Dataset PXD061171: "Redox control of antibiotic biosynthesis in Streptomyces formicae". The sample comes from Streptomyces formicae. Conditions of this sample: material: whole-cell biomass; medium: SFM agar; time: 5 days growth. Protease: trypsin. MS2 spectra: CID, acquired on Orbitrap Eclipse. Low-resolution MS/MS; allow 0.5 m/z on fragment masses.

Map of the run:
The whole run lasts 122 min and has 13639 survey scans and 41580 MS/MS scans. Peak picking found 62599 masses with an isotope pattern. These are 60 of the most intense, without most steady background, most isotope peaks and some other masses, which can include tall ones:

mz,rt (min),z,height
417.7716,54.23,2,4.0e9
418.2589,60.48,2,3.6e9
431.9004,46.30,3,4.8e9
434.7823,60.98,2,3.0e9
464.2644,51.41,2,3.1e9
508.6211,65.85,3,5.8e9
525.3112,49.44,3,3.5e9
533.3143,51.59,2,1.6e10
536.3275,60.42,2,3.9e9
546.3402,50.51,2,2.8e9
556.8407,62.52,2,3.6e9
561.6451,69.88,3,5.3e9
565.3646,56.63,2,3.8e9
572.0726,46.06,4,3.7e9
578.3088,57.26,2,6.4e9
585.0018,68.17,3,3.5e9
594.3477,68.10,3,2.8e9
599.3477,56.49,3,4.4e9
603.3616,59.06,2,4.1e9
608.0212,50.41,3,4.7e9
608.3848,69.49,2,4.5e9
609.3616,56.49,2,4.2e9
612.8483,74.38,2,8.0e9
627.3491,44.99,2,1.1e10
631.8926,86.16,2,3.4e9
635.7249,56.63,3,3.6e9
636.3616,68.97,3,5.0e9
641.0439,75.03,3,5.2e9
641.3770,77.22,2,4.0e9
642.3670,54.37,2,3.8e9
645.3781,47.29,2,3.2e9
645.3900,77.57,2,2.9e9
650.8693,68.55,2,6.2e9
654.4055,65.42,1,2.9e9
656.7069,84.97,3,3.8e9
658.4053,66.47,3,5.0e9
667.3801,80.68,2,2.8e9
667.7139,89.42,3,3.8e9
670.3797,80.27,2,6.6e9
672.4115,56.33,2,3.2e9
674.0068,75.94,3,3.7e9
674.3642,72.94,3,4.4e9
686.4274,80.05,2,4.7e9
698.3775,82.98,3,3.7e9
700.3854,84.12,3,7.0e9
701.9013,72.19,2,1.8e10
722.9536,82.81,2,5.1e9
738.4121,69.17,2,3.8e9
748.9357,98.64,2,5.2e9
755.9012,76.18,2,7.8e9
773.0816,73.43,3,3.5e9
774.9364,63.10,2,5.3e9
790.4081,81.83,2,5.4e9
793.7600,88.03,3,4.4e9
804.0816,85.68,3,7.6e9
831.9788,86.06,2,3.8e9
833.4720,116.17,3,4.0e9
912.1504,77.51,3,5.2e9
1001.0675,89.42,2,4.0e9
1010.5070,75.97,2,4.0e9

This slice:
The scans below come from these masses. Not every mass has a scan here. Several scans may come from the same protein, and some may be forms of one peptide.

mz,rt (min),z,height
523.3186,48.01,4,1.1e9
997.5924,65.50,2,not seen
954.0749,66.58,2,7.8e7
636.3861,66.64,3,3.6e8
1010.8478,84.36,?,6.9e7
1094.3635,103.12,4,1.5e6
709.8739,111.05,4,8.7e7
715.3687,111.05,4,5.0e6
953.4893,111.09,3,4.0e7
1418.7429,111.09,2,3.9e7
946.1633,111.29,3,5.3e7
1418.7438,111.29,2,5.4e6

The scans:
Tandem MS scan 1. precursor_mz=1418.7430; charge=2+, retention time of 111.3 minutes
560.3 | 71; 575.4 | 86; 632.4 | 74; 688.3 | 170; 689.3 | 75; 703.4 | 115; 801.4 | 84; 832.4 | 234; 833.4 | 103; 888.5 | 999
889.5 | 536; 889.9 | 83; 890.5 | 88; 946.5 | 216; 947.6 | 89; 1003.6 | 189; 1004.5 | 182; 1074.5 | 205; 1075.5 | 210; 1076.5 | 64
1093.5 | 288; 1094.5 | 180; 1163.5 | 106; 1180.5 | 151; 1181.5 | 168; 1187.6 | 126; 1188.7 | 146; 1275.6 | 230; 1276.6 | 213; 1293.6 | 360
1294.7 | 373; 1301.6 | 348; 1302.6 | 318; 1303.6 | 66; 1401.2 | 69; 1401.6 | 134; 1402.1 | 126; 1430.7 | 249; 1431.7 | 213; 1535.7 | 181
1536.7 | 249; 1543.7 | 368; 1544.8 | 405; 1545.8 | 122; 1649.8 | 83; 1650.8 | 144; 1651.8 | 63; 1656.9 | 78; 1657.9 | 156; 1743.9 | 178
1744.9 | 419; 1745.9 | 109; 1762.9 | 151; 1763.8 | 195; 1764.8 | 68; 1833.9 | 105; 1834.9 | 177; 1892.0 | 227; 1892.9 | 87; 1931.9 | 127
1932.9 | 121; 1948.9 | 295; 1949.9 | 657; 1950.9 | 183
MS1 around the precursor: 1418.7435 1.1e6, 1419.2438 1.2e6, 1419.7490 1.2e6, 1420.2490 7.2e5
Match: [+304.2071]-GVNGAENFSIIENLADSLGAAVGASR
Probability: 0.99
From: Electron transfer flavoprotein, alpha subunit (KY5_0896c, A0A291Q368)
What each peak is: 560.3: y_6+; 688.3: y_8+; 801.4: y_9+; 888.5: y_10+; 1003.6: y_11+; 1074.5: y_12+; 1187.6: y_13+; 1301.6: y_14+; 1430.7: y_15+; 1543.7: y_16+; 1656.9: y_17+; 1743.9: y_18+; 1188.7: y_24++; 575.4: b_3+; 632.4: b_4+; 703.4: b_5+; 832.4: b_6+; 946.5: b_7+; 1093.5: b_8+; 1180.5: b_9+; 1293.6: b_10+; 1535.7: b_12+; 1649.8: b_13+; 1762.9: b_14+; 1833.9: b_15+; 1948.9: b_16+; 1075.5: b_8-H2O+; 1163.5: b_9-NH3+; 1275.6: b_10-H2O+; 1744.9: b_14-H2O+; 1931.9: b_16-NH3+; 689.3: y_8+ iso1; 833.4: b_6+ iso1; 889.5: y_10+ iso1; 947.6: b_7+ iso1; 1094.5: b_8+ iso1; 1302.6: y_14+ iso1; 1431.7: y_15+ iso1; 1544.8: y_16+ iso1; 1763.8: b_14+ iso1; 1932.9: b_16-NH3+ iso1

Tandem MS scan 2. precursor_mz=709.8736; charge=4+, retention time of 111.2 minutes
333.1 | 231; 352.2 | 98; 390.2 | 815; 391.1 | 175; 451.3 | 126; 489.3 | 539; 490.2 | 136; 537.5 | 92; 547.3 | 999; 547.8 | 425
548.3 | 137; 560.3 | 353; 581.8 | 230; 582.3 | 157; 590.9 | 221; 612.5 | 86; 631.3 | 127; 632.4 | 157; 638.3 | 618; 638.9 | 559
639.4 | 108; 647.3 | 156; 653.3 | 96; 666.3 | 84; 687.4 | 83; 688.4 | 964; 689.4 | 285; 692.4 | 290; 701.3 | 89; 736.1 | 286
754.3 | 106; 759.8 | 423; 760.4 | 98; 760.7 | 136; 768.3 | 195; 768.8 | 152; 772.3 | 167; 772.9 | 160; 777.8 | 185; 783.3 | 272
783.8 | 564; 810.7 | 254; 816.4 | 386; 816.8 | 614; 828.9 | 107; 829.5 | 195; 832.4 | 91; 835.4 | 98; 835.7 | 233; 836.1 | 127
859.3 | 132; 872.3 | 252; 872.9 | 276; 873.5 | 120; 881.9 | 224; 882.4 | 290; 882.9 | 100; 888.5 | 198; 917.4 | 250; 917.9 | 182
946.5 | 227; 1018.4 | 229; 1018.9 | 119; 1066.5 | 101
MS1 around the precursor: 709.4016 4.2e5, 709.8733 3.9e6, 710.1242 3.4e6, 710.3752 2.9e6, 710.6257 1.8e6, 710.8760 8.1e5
The same neutral mass as scan 1, at another charge and at about the same time. The peaks in common include that scan's b_4+, b_6+, b_7+, y_6+, y_8+ and y_10+.
Match: [+304.2071]-GVNGAENFSIIENLADSLGAAVGASR
Probability: 0.99
From: Electron transfer flavoprotein, alpha subunit (KY5_0896c, A0A291Q368)
What each peak is: 333.1: y_3+; 390.2: y_4+; 489.3: y_5+; 560.3: y_6+; 631.3: y_7+; 688.4: y_8+; 888.5: y_10+; 772.3: y_16++; 828.9: y_17++; 872.3: y_18++; 632.4: b_4+; 832.4: b_6+; 946.5: b_7+; 881.9: b_14++; 917.4: b_15++; 1018.4: b_17++; 816.4: b_13-H2O++; 547.3: a_3+; 391.1: y_4+ iso1; 490.2: y_5+ iso1; 689.4: y_8+ iso1

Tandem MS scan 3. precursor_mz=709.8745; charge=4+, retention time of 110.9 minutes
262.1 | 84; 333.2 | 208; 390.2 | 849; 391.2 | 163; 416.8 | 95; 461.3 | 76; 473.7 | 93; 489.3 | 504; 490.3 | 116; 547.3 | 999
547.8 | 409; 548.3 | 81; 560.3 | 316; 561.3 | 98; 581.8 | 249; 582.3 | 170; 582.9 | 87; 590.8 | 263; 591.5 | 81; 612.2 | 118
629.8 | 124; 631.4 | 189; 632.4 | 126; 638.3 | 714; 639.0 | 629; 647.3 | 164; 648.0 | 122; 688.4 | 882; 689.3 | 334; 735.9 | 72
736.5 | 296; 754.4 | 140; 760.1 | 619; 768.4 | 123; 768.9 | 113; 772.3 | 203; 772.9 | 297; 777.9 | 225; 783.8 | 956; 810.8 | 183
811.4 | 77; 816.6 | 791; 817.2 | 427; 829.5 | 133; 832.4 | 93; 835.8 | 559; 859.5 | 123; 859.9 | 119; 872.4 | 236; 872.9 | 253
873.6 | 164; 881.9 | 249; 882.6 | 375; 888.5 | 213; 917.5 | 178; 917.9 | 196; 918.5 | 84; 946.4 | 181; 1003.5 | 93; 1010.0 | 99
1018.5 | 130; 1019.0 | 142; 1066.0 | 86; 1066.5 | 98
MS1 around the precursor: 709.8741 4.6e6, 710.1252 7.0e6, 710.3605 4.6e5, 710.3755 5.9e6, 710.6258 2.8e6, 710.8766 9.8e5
The same neutral mass as scan 1, at another charge and at about the same time. Recurring here: scan 1's b_6+, y_6+, y_8+, y_10+ and y_11+.
Match: [+304.2071]-GVNGAENFSIIENLADSLGAAVGASR
Probability: 0.99
From: Electron transfer flavoprotein, alpha subunit (KY5_0896c, A0A291Q368)
What each peak is: 262.1: y_2+; 333.2: y_3+; 390.2: y_4+; 489.3: y_5+; 560.3: y_6+; 631.4: y_7+; 688.4: y_8+; 888.5: y_10+; 1003.5: y_11+; 772.3: y_16++; 872.4: y_18++; 461.3: b_2+; 832.4: b_6+; 881.9: b_14++; 917.5: b_15++; 1019.0: b_17++; 816.6: b_13-H2O++; 1066.0: b_18-H2O++; 547.3: a_3+; 946.4: b_7+ or y_19++; 391.2: y_4+ iso1; 490.3: y_5+ iso1; 561.3: y_6+ iso1; 689.3: y_8+ iso1

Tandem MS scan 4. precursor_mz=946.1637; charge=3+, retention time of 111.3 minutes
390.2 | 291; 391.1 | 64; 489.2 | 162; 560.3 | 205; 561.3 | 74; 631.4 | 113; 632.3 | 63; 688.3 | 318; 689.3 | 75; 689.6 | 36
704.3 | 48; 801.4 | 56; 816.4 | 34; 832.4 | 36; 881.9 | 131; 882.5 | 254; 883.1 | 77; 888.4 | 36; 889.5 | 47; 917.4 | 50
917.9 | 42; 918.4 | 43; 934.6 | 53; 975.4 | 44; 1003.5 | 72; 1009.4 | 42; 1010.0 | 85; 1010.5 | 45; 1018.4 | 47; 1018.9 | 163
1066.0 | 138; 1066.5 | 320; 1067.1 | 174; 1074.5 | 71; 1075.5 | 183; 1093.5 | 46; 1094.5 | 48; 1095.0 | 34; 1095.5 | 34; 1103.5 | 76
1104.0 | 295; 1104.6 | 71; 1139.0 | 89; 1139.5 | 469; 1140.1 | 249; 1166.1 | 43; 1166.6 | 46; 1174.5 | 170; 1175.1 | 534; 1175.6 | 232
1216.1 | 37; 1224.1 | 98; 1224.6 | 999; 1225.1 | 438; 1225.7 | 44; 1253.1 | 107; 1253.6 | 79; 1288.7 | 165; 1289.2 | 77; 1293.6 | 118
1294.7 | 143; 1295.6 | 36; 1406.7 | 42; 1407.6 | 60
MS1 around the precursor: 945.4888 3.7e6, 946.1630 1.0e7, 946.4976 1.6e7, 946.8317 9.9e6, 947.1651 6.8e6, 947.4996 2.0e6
Same neutral mass as scan 3, at another charge and at about the same time. The peaks in common include that scan's b_17++, y_4+, y_5+, y_6+, y_7+, y_8+, y_10+ and y_11+.
Match: [+304.2071]-GVNGAENFSIIENLADSLGAAVGASR
Probability: 0.99
From: Electron transfer flavoprotein, alpha subunit (KY5_0896c, A0A291Q368)
What each peak is: 390.2: y_4+; 489.2: y_5+; 560.3: y_6+; 631.4: y_7+; 688.3: y_8+; 801.4: y_9+; 888.4: y_10+; 1003.5: y_11+; 1074.5: y_12+; 832.4: b_6+; 1093.5: b_8+; 1293.6: b_10+; 1406.7: b_11+; 881.9: b_14++; 917.4: b_15++; 1018.9: b_17++; 1104.0: b_19++; 1139.5: b_20++; 1175.1: b_21++; 1224.6: b_22++; 1253.1: b_23++; 816.4: b_13-H2O++; 1009.4: b_17-H2O++; 1066.5: b_18-H2O++; 1075.5: b_8-H2O+ or b_18++; 391.1: y_4+ iso1; 561.3: y_6+ iso1; 689.3: y_8+ iso1

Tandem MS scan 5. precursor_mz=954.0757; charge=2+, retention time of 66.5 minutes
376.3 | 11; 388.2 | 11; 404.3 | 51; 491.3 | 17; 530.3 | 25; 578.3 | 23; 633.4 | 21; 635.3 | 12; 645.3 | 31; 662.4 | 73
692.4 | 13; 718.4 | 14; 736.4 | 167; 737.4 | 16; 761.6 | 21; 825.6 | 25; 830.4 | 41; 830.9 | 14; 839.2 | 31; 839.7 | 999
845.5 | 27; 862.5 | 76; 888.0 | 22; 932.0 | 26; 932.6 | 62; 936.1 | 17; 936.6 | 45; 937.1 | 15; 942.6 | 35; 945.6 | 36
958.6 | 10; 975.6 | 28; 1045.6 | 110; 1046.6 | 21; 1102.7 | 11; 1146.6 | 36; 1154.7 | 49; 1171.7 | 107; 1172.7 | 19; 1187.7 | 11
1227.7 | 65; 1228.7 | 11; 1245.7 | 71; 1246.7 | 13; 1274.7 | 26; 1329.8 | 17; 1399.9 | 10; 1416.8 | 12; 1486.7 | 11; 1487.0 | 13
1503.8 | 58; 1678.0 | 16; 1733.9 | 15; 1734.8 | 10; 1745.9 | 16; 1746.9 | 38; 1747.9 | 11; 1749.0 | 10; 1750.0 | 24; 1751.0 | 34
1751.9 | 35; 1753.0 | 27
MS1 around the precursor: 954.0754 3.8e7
Match: [+304.2071]-VSSGTPVITVK[+304.2071]PN
Probability: 0.99
From: Electron transfer flavoprotein, alpha subunit (KY5_0896c, A0A291Q368)
What each peak is: 662.4: y_3+; 761.6: y_4+; 862.5: y_5+; 975.6: y_6+; 1171.7: y_8+; 1503.8: y_12+; 404.3: b_1+; 491.3: b_2+; 578.3: b_3+; 635.3: b_4+; 736.4: b_5+; 932.6: b_7+; 1045.6: b_8+; 1146.6: b_9+; 1245.7: b_10+; 1678.0: b_11+; 839.7: b_11++; 888.0: b_12++; 645.3: y_3-NH3+; 845.5: y_5-NH3+; 1154.7: y_8-NH3+; 718.4: b_5-H2O+; 1227.7: b_10-H2O+; 376.3: a_1+; 737.4: b_5+ iso1; 1046.6: b_8+ iso1; 1172.7: y_8+ iso1; 1228.7: b_10-H2O+ iso1; 1246.7: b_10+ iso1

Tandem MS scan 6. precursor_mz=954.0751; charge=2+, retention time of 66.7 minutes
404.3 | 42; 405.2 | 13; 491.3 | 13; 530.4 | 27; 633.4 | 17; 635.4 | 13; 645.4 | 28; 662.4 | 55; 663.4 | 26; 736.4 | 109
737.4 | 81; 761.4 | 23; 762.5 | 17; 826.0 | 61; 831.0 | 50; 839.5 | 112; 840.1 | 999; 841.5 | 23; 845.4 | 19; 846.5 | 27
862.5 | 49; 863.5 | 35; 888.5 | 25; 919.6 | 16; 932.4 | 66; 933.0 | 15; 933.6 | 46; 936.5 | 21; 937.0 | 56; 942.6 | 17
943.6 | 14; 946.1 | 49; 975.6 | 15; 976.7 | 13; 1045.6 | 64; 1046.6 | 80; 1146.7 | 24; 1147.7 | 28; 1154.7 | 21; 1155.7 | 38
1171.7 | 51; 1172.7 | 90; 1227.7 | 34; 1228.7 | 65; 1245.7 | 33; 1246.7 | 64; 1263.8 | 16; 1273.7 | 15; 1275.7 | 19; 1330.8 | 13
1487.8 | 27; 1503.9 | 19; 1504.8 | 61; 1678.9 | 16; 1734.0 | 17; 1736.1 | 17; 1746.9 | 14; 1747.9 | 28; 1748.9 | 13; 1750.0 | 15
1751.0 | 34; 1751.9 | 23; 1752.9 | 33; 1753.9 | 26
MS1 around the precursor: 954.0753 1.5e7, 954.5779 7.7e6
The same precursor as scan 5 and at about the same time. Recurring here: that scan's b_8+, b_9+, b_10+, b_11++, y_3+, y_4+, y_5+ and y_8+.
Match: [+304.2071]-VSSGTPVITVK[+304.2071]PN
Probability: 0.99
From: Electron transfer flavoprotein, alpha subunit (KY5_0896c, A0A291Q368)
What each peak is: 662.4: y_3+; 761.4: y_4+; 862.5: y_5+; 1171.7: y_8+; 404.3: b_1+; 491.3: b_2+; 736.4: b_5+; 932.4: b_7+; 1045.6: b_8+; 1146.7: b_9+; 1245.7: b_10+; 839.5: b_11++; 645.4: y_3-NH3+; 1154.7: y_8-NH3+; 1227.7: b_10-H2O+; 1228.7: b_10-NH3+; 405.2: b_1+ iso1; 663.4: y_3+ iso1; 863.5: y_5+ iso1

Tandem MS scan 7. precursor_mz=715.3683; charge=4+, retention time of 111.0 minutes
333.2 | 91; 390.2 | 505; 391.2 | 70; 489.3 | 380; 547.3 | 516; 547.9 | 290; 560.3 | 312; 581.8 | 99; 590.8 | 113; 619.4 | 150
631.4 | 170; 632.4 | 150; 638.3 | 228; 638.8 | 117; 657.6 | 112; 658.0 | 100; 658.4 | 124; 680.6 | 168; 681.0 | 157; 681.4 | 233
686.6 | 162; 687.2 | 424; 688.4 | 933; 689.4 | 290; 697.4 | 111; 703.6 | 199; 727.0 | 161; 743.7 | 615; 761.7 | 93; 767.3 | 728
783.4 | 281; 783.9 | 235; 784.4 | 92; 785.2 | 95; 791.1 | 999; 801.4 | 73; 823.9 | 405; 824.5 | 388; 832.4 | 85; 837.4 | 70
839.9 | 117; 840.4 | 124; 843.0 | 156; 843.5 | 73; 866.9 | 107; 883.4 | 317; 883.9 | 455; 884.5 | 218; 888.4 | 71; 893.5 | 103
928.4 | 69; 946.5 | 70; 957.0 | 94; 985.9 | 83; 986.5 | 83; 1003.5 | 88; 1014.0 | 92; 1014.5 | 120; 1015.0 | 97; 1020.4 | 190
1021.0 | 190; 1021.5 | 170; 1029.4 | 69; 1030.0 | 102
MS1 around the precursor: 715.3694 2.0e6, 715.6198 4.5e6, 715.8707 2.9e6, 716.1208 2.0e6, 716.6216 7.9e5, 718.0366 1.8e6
Against scan 1, this peptide measures about 21.97 Da heavier. Recurring here: scan 1's b_6+, b_7+, y_6+, y_8+, y_9+, y_10+ and y_11+.
Match: [+304.2071]-GVNGAENFSIIENLADSLGAAVGASR and a sodium ion in place of a proton (+21.982 Da), position not fixed by the fragments
Probability: 0.90
From: Electron transfer flavoprotein, alpha subunit (KY5_0896c, A0A291Q368)
What each peak is: 333.2: y_3+; 390.2: y_4+; 489.3: y_5+; 560.3: y_6+; 631.4: y_7+; 688.4: y_8+; 801.4: y_9+; 888.4: y_10+; 1003.5: y_11+; 727.0: y_15++; 839.9: y_17++; 883.4: y_18++; 957.0: y_19++; 1014.0: y_20++; 832.4: b_6+; 946.5: b_7+; 1029.4: b_17++; 547.3: a_3+; 783.4: y_16++ or y_9-H2O+; 391.2: y_4+ iso1; 689.4: y_8+ iso1

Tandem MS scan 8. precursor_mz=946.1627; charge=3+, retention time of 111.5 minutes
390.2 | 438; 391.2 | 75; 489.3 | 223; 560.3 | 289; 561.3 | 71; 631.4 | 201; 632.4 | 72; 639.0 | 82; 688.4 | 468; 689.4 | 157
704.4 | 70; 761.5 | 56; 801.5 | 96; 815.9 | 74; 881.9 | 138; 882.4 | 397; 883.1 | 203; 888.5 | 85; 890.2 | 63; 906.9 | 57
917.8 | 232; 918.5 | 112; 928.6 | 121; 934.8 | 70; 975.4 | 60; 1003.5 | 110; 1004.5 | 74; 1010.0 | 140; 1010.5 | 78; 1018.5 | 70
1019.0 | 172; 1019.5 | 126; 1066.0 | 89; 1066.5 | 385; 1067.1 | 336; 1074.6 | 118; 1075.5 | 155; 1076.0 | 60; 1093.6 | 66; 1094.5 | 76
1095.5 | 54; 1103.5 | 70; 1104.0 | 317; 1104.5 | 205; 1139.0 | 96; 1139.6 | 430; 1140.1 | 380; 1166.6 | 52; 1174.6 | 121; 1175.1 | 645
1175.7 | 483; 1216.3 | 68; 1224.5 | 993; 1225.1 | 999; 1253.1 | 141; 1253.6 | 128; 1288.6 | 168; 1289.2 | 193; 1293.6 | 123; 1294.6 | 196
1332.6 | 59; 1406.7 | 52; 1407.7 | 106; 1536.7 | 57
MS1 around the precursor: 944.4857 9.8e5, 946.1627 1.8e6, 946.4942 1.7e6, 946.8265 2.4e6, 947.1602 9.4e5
The same neutral mass as scan 2, at another charge and at about the same time. Shared peaks include that scan's b_4+, b_15++, y_4+, y_5+, y_6+, y_7+, y_8+ and y_10+.
Match: [+304.2071]-GVNGAENFSIIENLADSLGAAVGASR
Probability: 0.99
From: Electron transfer flavoprotein, alpha subunit (KY5_0896c, A0A291Q368)
What each peak is: 390.2: y_4+; 489.3: y_5+; 560.3: y_6+; 631.4: y_7+; 688.4: y_8+; 801.5: y_9+; 888.5: y_10+; 1003.5: y_11+; 1074.6: y_12+; 632.4: b_4+; 1093.6: b_8+; 1293.6: b_10+; 1406.7: b_11+; 882.4: b_14++; 917.8: b_15++; 1019.0: b_17++; 1104.0: b_19++; 1139.6: b_20++; 1175.1: b_21++; 1224.5: b_22++; 1253.1: b_23++; 1288.6: b_24++; 928.6: b_7-H2O+; 1066.0: b_18-H2O++; 918.5: a_7+; 1010.0: b_17-H2O++ or b_17-NH3++; 1075.5: b_8-H2O+ or b_18++; 391.2: y_4+ iso1; 561.3: y_6+ iso1; 689.4: y_8+ iso1; 1004.5: y_11+ iso1

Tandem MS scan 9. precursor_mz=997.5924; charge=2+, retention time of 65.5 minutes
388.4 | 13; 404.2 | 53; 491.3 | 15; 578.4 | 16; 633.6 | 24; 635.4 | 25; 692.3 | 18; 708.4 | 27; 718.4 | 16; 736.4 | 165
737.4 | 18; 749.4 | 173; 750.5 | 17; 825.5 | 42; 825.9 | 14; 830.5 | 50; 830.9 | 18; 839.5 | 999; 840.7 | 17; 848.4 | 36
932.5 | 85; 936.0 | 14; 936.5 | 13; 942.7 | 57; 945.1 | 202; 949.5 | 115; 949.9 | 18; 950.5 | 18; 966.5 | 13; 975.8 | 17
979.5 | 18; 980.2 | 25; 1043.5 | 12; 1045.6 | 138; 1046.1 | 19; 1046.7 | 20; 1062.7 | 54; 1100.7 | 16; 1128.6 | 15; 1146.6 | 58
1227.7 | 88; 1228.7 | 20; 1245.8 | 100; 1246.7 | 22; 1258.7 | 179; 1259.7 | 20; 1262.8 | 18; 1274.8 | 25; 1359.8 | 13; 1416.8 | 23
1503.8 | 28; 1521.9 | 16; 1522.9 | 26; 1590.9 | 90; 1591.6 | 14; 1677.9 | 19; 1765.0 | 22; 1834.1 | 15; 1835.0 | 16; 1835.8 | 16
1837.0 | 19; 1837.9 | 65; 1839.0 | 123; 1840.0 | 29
Against scan 5, this peptide measures about 87.03 Da heavier. The peaks in common include scan 5's b_3+, b_4+, b_5+, b_7+, b_8+, b_9+, b_10+ and b_11++. Moved by the same mass: that scan's y_3+ to 749.4 (y_4+ here), y_4+ to 848.4 (y_5+ here), y_5+ to 949.5 (y_6+ here), y_6+ to 1062.7 (y_7+ here), y_8+ to 1258.7 (y_9+ here).
Match: [+304.2071]-VSSGTPVITVK[+304.2071]PNS
Probability: 0.99
From: Electron transfer flavoprotein, alpha subunit (KY5_0896c, A0A291Q368)
What each peak is: 749.4: y_4+; 848.4: y_5+; 949.5: y_6+; 1062.7: y_7+; 1258.7: y_9+; 1416.8: y_11+; 1503.8: y_12+; 1590.9: y_13+; 404.2: b_1+; 578.4: b_3+; 635.4: b_4+; 736.4: b_5+; 932.5: b_7+; 1045.6: b_8+; 1146.6: b_9+; 1245.8: b_10+; 839.5: b_11++; 945.1: b_13++; 830.5: y_5-H2O+; 718.4: b_5-H2O+; 1128.6: b_9-H2O+; 1227.7: b_10-H2O+; 708.4: a_5+; 737.4: b_5+ iso1; 750.5: y_4+ iso1; 1228.7: b_10-H2O+ iso1; 1246.7: b_10+ iso1; 1259.7: y_9+ iso1

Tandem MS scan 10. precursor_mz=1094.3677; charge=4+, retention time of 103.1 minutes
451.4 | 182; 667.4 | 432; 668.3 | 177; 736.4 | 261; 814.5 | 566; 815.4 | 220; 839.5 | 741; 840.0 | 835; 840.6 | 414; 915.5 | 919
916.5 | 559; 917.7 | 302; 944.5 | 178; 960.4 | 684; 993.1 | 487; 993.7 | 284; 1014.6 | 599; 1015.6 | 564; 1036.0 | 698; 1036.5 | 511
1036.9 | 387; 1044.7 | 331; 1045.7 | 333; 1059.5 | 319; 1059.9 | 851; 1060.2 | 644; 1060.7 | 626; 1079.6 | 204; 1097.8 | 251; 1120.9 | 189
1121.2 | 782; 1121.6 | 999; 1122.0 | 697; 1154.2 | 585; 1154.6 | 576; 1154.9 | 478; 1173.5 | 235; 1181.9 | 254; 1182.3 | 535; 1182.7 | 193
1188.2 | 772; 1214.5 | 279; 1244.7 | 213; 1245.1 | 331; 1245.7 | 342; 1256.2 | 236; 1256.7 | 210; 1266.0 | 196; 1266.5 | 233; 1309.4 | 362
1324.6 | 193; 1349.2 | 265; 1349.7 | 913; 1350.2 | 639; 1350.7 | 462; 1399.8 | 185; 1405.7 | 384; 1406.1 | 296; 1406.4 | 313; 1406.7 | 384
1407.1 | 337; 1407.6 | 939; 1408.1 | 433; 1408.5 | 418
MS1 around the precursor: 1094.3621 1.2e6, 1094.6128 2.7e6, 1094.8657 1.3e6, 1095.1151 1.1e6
Match: [+304.2071]-VSSGTPVITVK[+304.2071]PNSAAVEAAPAAGAVEALAVTFSEK[+304.2071] and a sodium ion in place of a proton (+21.982 Da), position not fixed by the fragments
Probability: 0.40
Lower-ranked matches: other (prob. 0.60)
From: Electron transfer flavoprotein, alpha subunit (KY5_0896c, A0A291Q368), if the peptide is right
What each peak is: 451.4: y_1+; 667.4: y_3+; 814.5: y_4+; 915.5: y_5+; 1014.6: y_6+; 1079.6: y_19++; 1349.7: y_25++; 1266.5: y_33+++; 1324.6: y_35+++; 736.4: b_5+; 1045.7: b_8+; 1245.7: b_10+; 839.5: b_11++; 1059.9: b_16++; 1173.5: b_18++; 1245.1: b_20++; 668.3: y_3+ iso1; 916.5: y_5+ iso1

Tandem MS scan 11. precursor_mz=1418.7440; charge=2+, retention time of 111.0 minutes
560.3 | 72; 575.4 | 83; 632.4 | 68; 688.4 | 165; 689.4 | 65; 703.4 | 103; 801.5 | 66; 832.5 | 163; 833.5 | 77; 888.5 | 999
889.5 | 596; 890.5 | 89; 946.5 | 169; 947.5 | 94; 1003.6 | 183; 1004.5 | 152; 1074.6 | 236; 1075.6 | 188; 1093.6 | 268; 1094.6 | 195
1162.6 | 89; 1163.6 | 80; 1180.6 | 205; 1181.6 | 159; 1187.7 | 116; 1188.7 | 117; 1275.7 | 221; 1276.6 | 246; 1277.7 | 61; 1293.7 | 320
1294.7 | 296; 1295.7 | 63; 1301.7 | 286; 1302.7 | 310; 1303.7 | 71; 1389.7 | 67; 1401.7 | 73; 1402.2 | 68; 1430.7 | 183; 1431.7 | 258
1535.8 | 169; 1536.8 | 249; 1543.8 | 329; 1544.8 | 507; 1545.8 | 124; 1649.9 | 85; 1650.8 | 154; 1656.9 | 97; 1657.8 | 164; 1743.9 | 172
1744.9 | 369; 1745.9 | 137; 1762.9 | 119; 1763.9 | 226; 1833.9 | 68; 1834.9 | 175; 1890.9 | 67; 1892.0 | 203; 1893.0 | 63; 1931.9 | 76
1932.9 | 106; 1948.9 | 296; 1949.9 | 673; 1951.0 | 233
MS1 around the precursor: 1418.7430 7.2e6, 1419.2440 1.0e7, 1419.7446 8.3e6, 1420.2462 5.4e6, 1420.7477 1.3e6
The same precursor as scan 1 and at about the same time. Recurring here: scan 1's y_12+, y_13+, y_14+, y_15+, y_16+, y_17+, y_18+ and y_24++.
Match: [+304.2071]-GVNGAENFSIIENLADSLGAAVGASR
Probability: 0.99
From: Electron transfer flavoprotein, alpha subunit (KY5_0896c, A0A291Q368)
What each peak is: 560.3: y_6+; 688.4: y_8+; 801.5: y_9+; 888.5: y_10+; 1003.6: y_11+; 1074.6: y_12+; 1187.7: y_13+; 1301.7: y_14+; 1430.7: y_15+; 1543.8: y_16+; 1656.9: y_17+; 1743.9: y_18+; 1890.9: y_19+; 1188.7: y_24++; 575.4: b_3+; 632.4: b_4+; 703.4: b_5+; 832.5: b_6+; 946.5: b_7+; 1093.6: b_8+; 1180.6: b_9+; 1293.7: b_10+; 1535.8: b_12+; 1649.9: b_13+; 1762.9: b_14+; 1833.9: b_15+; 1948.9: b_16+; 1162.6: b_9-H2O+; 1275.7: b_10-H2O+; 1276.6: b_10-NH3+; 1389.7: b_11-NH3+; 1744.9: b_14-H2O+; 1931.9: b_16-NH3+; 689.4: y_8+ iso1; 833.5: b_6+ iso1; 889.5: y_10+ iso1; 947.5: b_7+ iso1; 1094.6: b_8+ iso1; 1181.6: b_9+ iso1; 1277.7: b_10-NH3+ iso1; 1294.7: b_10+ iso1; 1932.9: b_16-NH3+ iso1

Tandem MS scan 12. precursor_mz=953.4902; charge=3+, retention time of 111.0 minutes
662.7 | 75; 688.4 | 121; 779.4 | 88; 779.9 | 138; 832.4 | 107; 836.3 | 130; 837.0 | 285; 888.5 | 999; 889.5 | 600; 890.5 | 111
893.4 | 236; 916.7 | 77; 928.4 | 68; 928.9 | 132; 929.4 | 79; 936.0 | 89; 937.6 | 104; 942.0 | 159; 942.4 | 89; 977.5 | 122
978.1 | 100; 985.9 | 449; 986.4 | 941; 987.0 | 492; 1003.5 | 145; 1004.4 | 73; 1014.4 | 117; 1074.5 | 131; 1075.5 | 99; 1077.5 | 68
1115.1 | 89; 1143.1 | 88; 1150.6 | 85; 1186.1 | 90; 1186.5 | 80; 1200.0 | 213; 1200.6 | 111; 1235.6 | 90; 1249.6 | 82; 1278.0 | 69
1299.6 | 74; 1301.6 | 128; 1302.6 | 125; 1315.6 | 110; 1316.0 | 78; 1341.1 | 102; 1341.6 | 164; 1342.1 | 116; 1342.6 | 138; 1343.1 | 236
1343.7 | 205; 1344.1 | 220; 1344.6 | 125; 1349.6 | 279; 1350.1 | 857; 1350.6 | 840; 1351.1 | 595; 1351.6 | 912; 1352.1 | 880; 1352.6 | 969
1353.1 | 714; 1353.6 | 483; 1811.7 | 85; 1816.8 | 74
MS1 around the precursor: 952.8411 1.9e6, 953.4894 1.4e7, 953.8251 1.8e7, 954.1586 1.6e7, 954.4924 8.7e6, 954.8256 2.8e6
Match: none found

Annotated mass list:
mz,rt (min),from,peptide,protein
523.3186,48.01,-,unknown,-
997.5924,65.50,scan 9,[+304.2071]-VSSGTPVITVK[+304.2071]PNS,"Electron transfer flavoprotein, alpha subunit (A0A291Q368)"
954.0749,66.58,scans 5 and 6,[+304.2071]-VSSGTPVITVK[+304.2071]PN,"Electron transfer flavoprotein, alpha subunit (A0A291Q368)"
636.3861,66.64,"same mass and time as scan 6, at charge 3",[+304.2071]-VSSGTPVITVK[+304.2071]PN,"Electron transfer flavoprotein, alpha subunit (A0A291Q368)"
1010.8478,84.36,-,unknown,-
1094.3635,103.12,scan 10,[+304.2071]-VSSGTPVITVK[+304.2071]PNSAAVEAAPAAGAVEALAVTFSEK[+304.2071] with a sodium ion in place of a proton (+21.982 Da) (unlocalised) (only a guess),"Electron transfer flavoprotein, alpha subunit (A0A291Q368), if the peptide is right"
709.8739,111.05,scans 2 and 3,[+304.2071]-GVNGAENFSIIENLADSLGAAVGASR,"Electron transfer flavoprotein, alpha subunit (A0A291Q368)"
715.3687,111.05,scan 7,[+304.2071]-GVNGAENFSIIENLADSLGAAVGASR with a sodium ion in place of a proton (+21.982 Da); the site is not settled,"Electron transfer flavoprotein, alpha subunit (A0A291Q368)"
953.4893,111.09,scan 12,unknown,-
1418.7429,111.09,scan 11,[+304.2071]-GVNGAENFSIIENLADSLGAAVGASR,"Electron transfer flavoprotein, alpha subunit (A0A291Q368)"
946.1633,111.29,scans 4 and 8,[+304.2071]-GVNGAENFSIIENLADSLGAAVGASR,"Electron transfer flavoprotein, alpha subunit (A0A291Q368)"
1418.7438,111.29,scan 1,[+304.2071]-GVNGAENFSIIENLADSLGAAVGASR,"Electron transfer flavoprotein, alpha subunit (A0A291Q368)"

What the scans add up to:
- Scans 1, 2, 3, 4, 5, 6, 7, 8, 9 and 11: 3 peptides of Electron transfer flavoprotein, alpha subunit (KY5_0896c, A0A291Q368). These scans cover residues 142-155 and 209-234 of its 320 residues. Scan 10 may belong here too.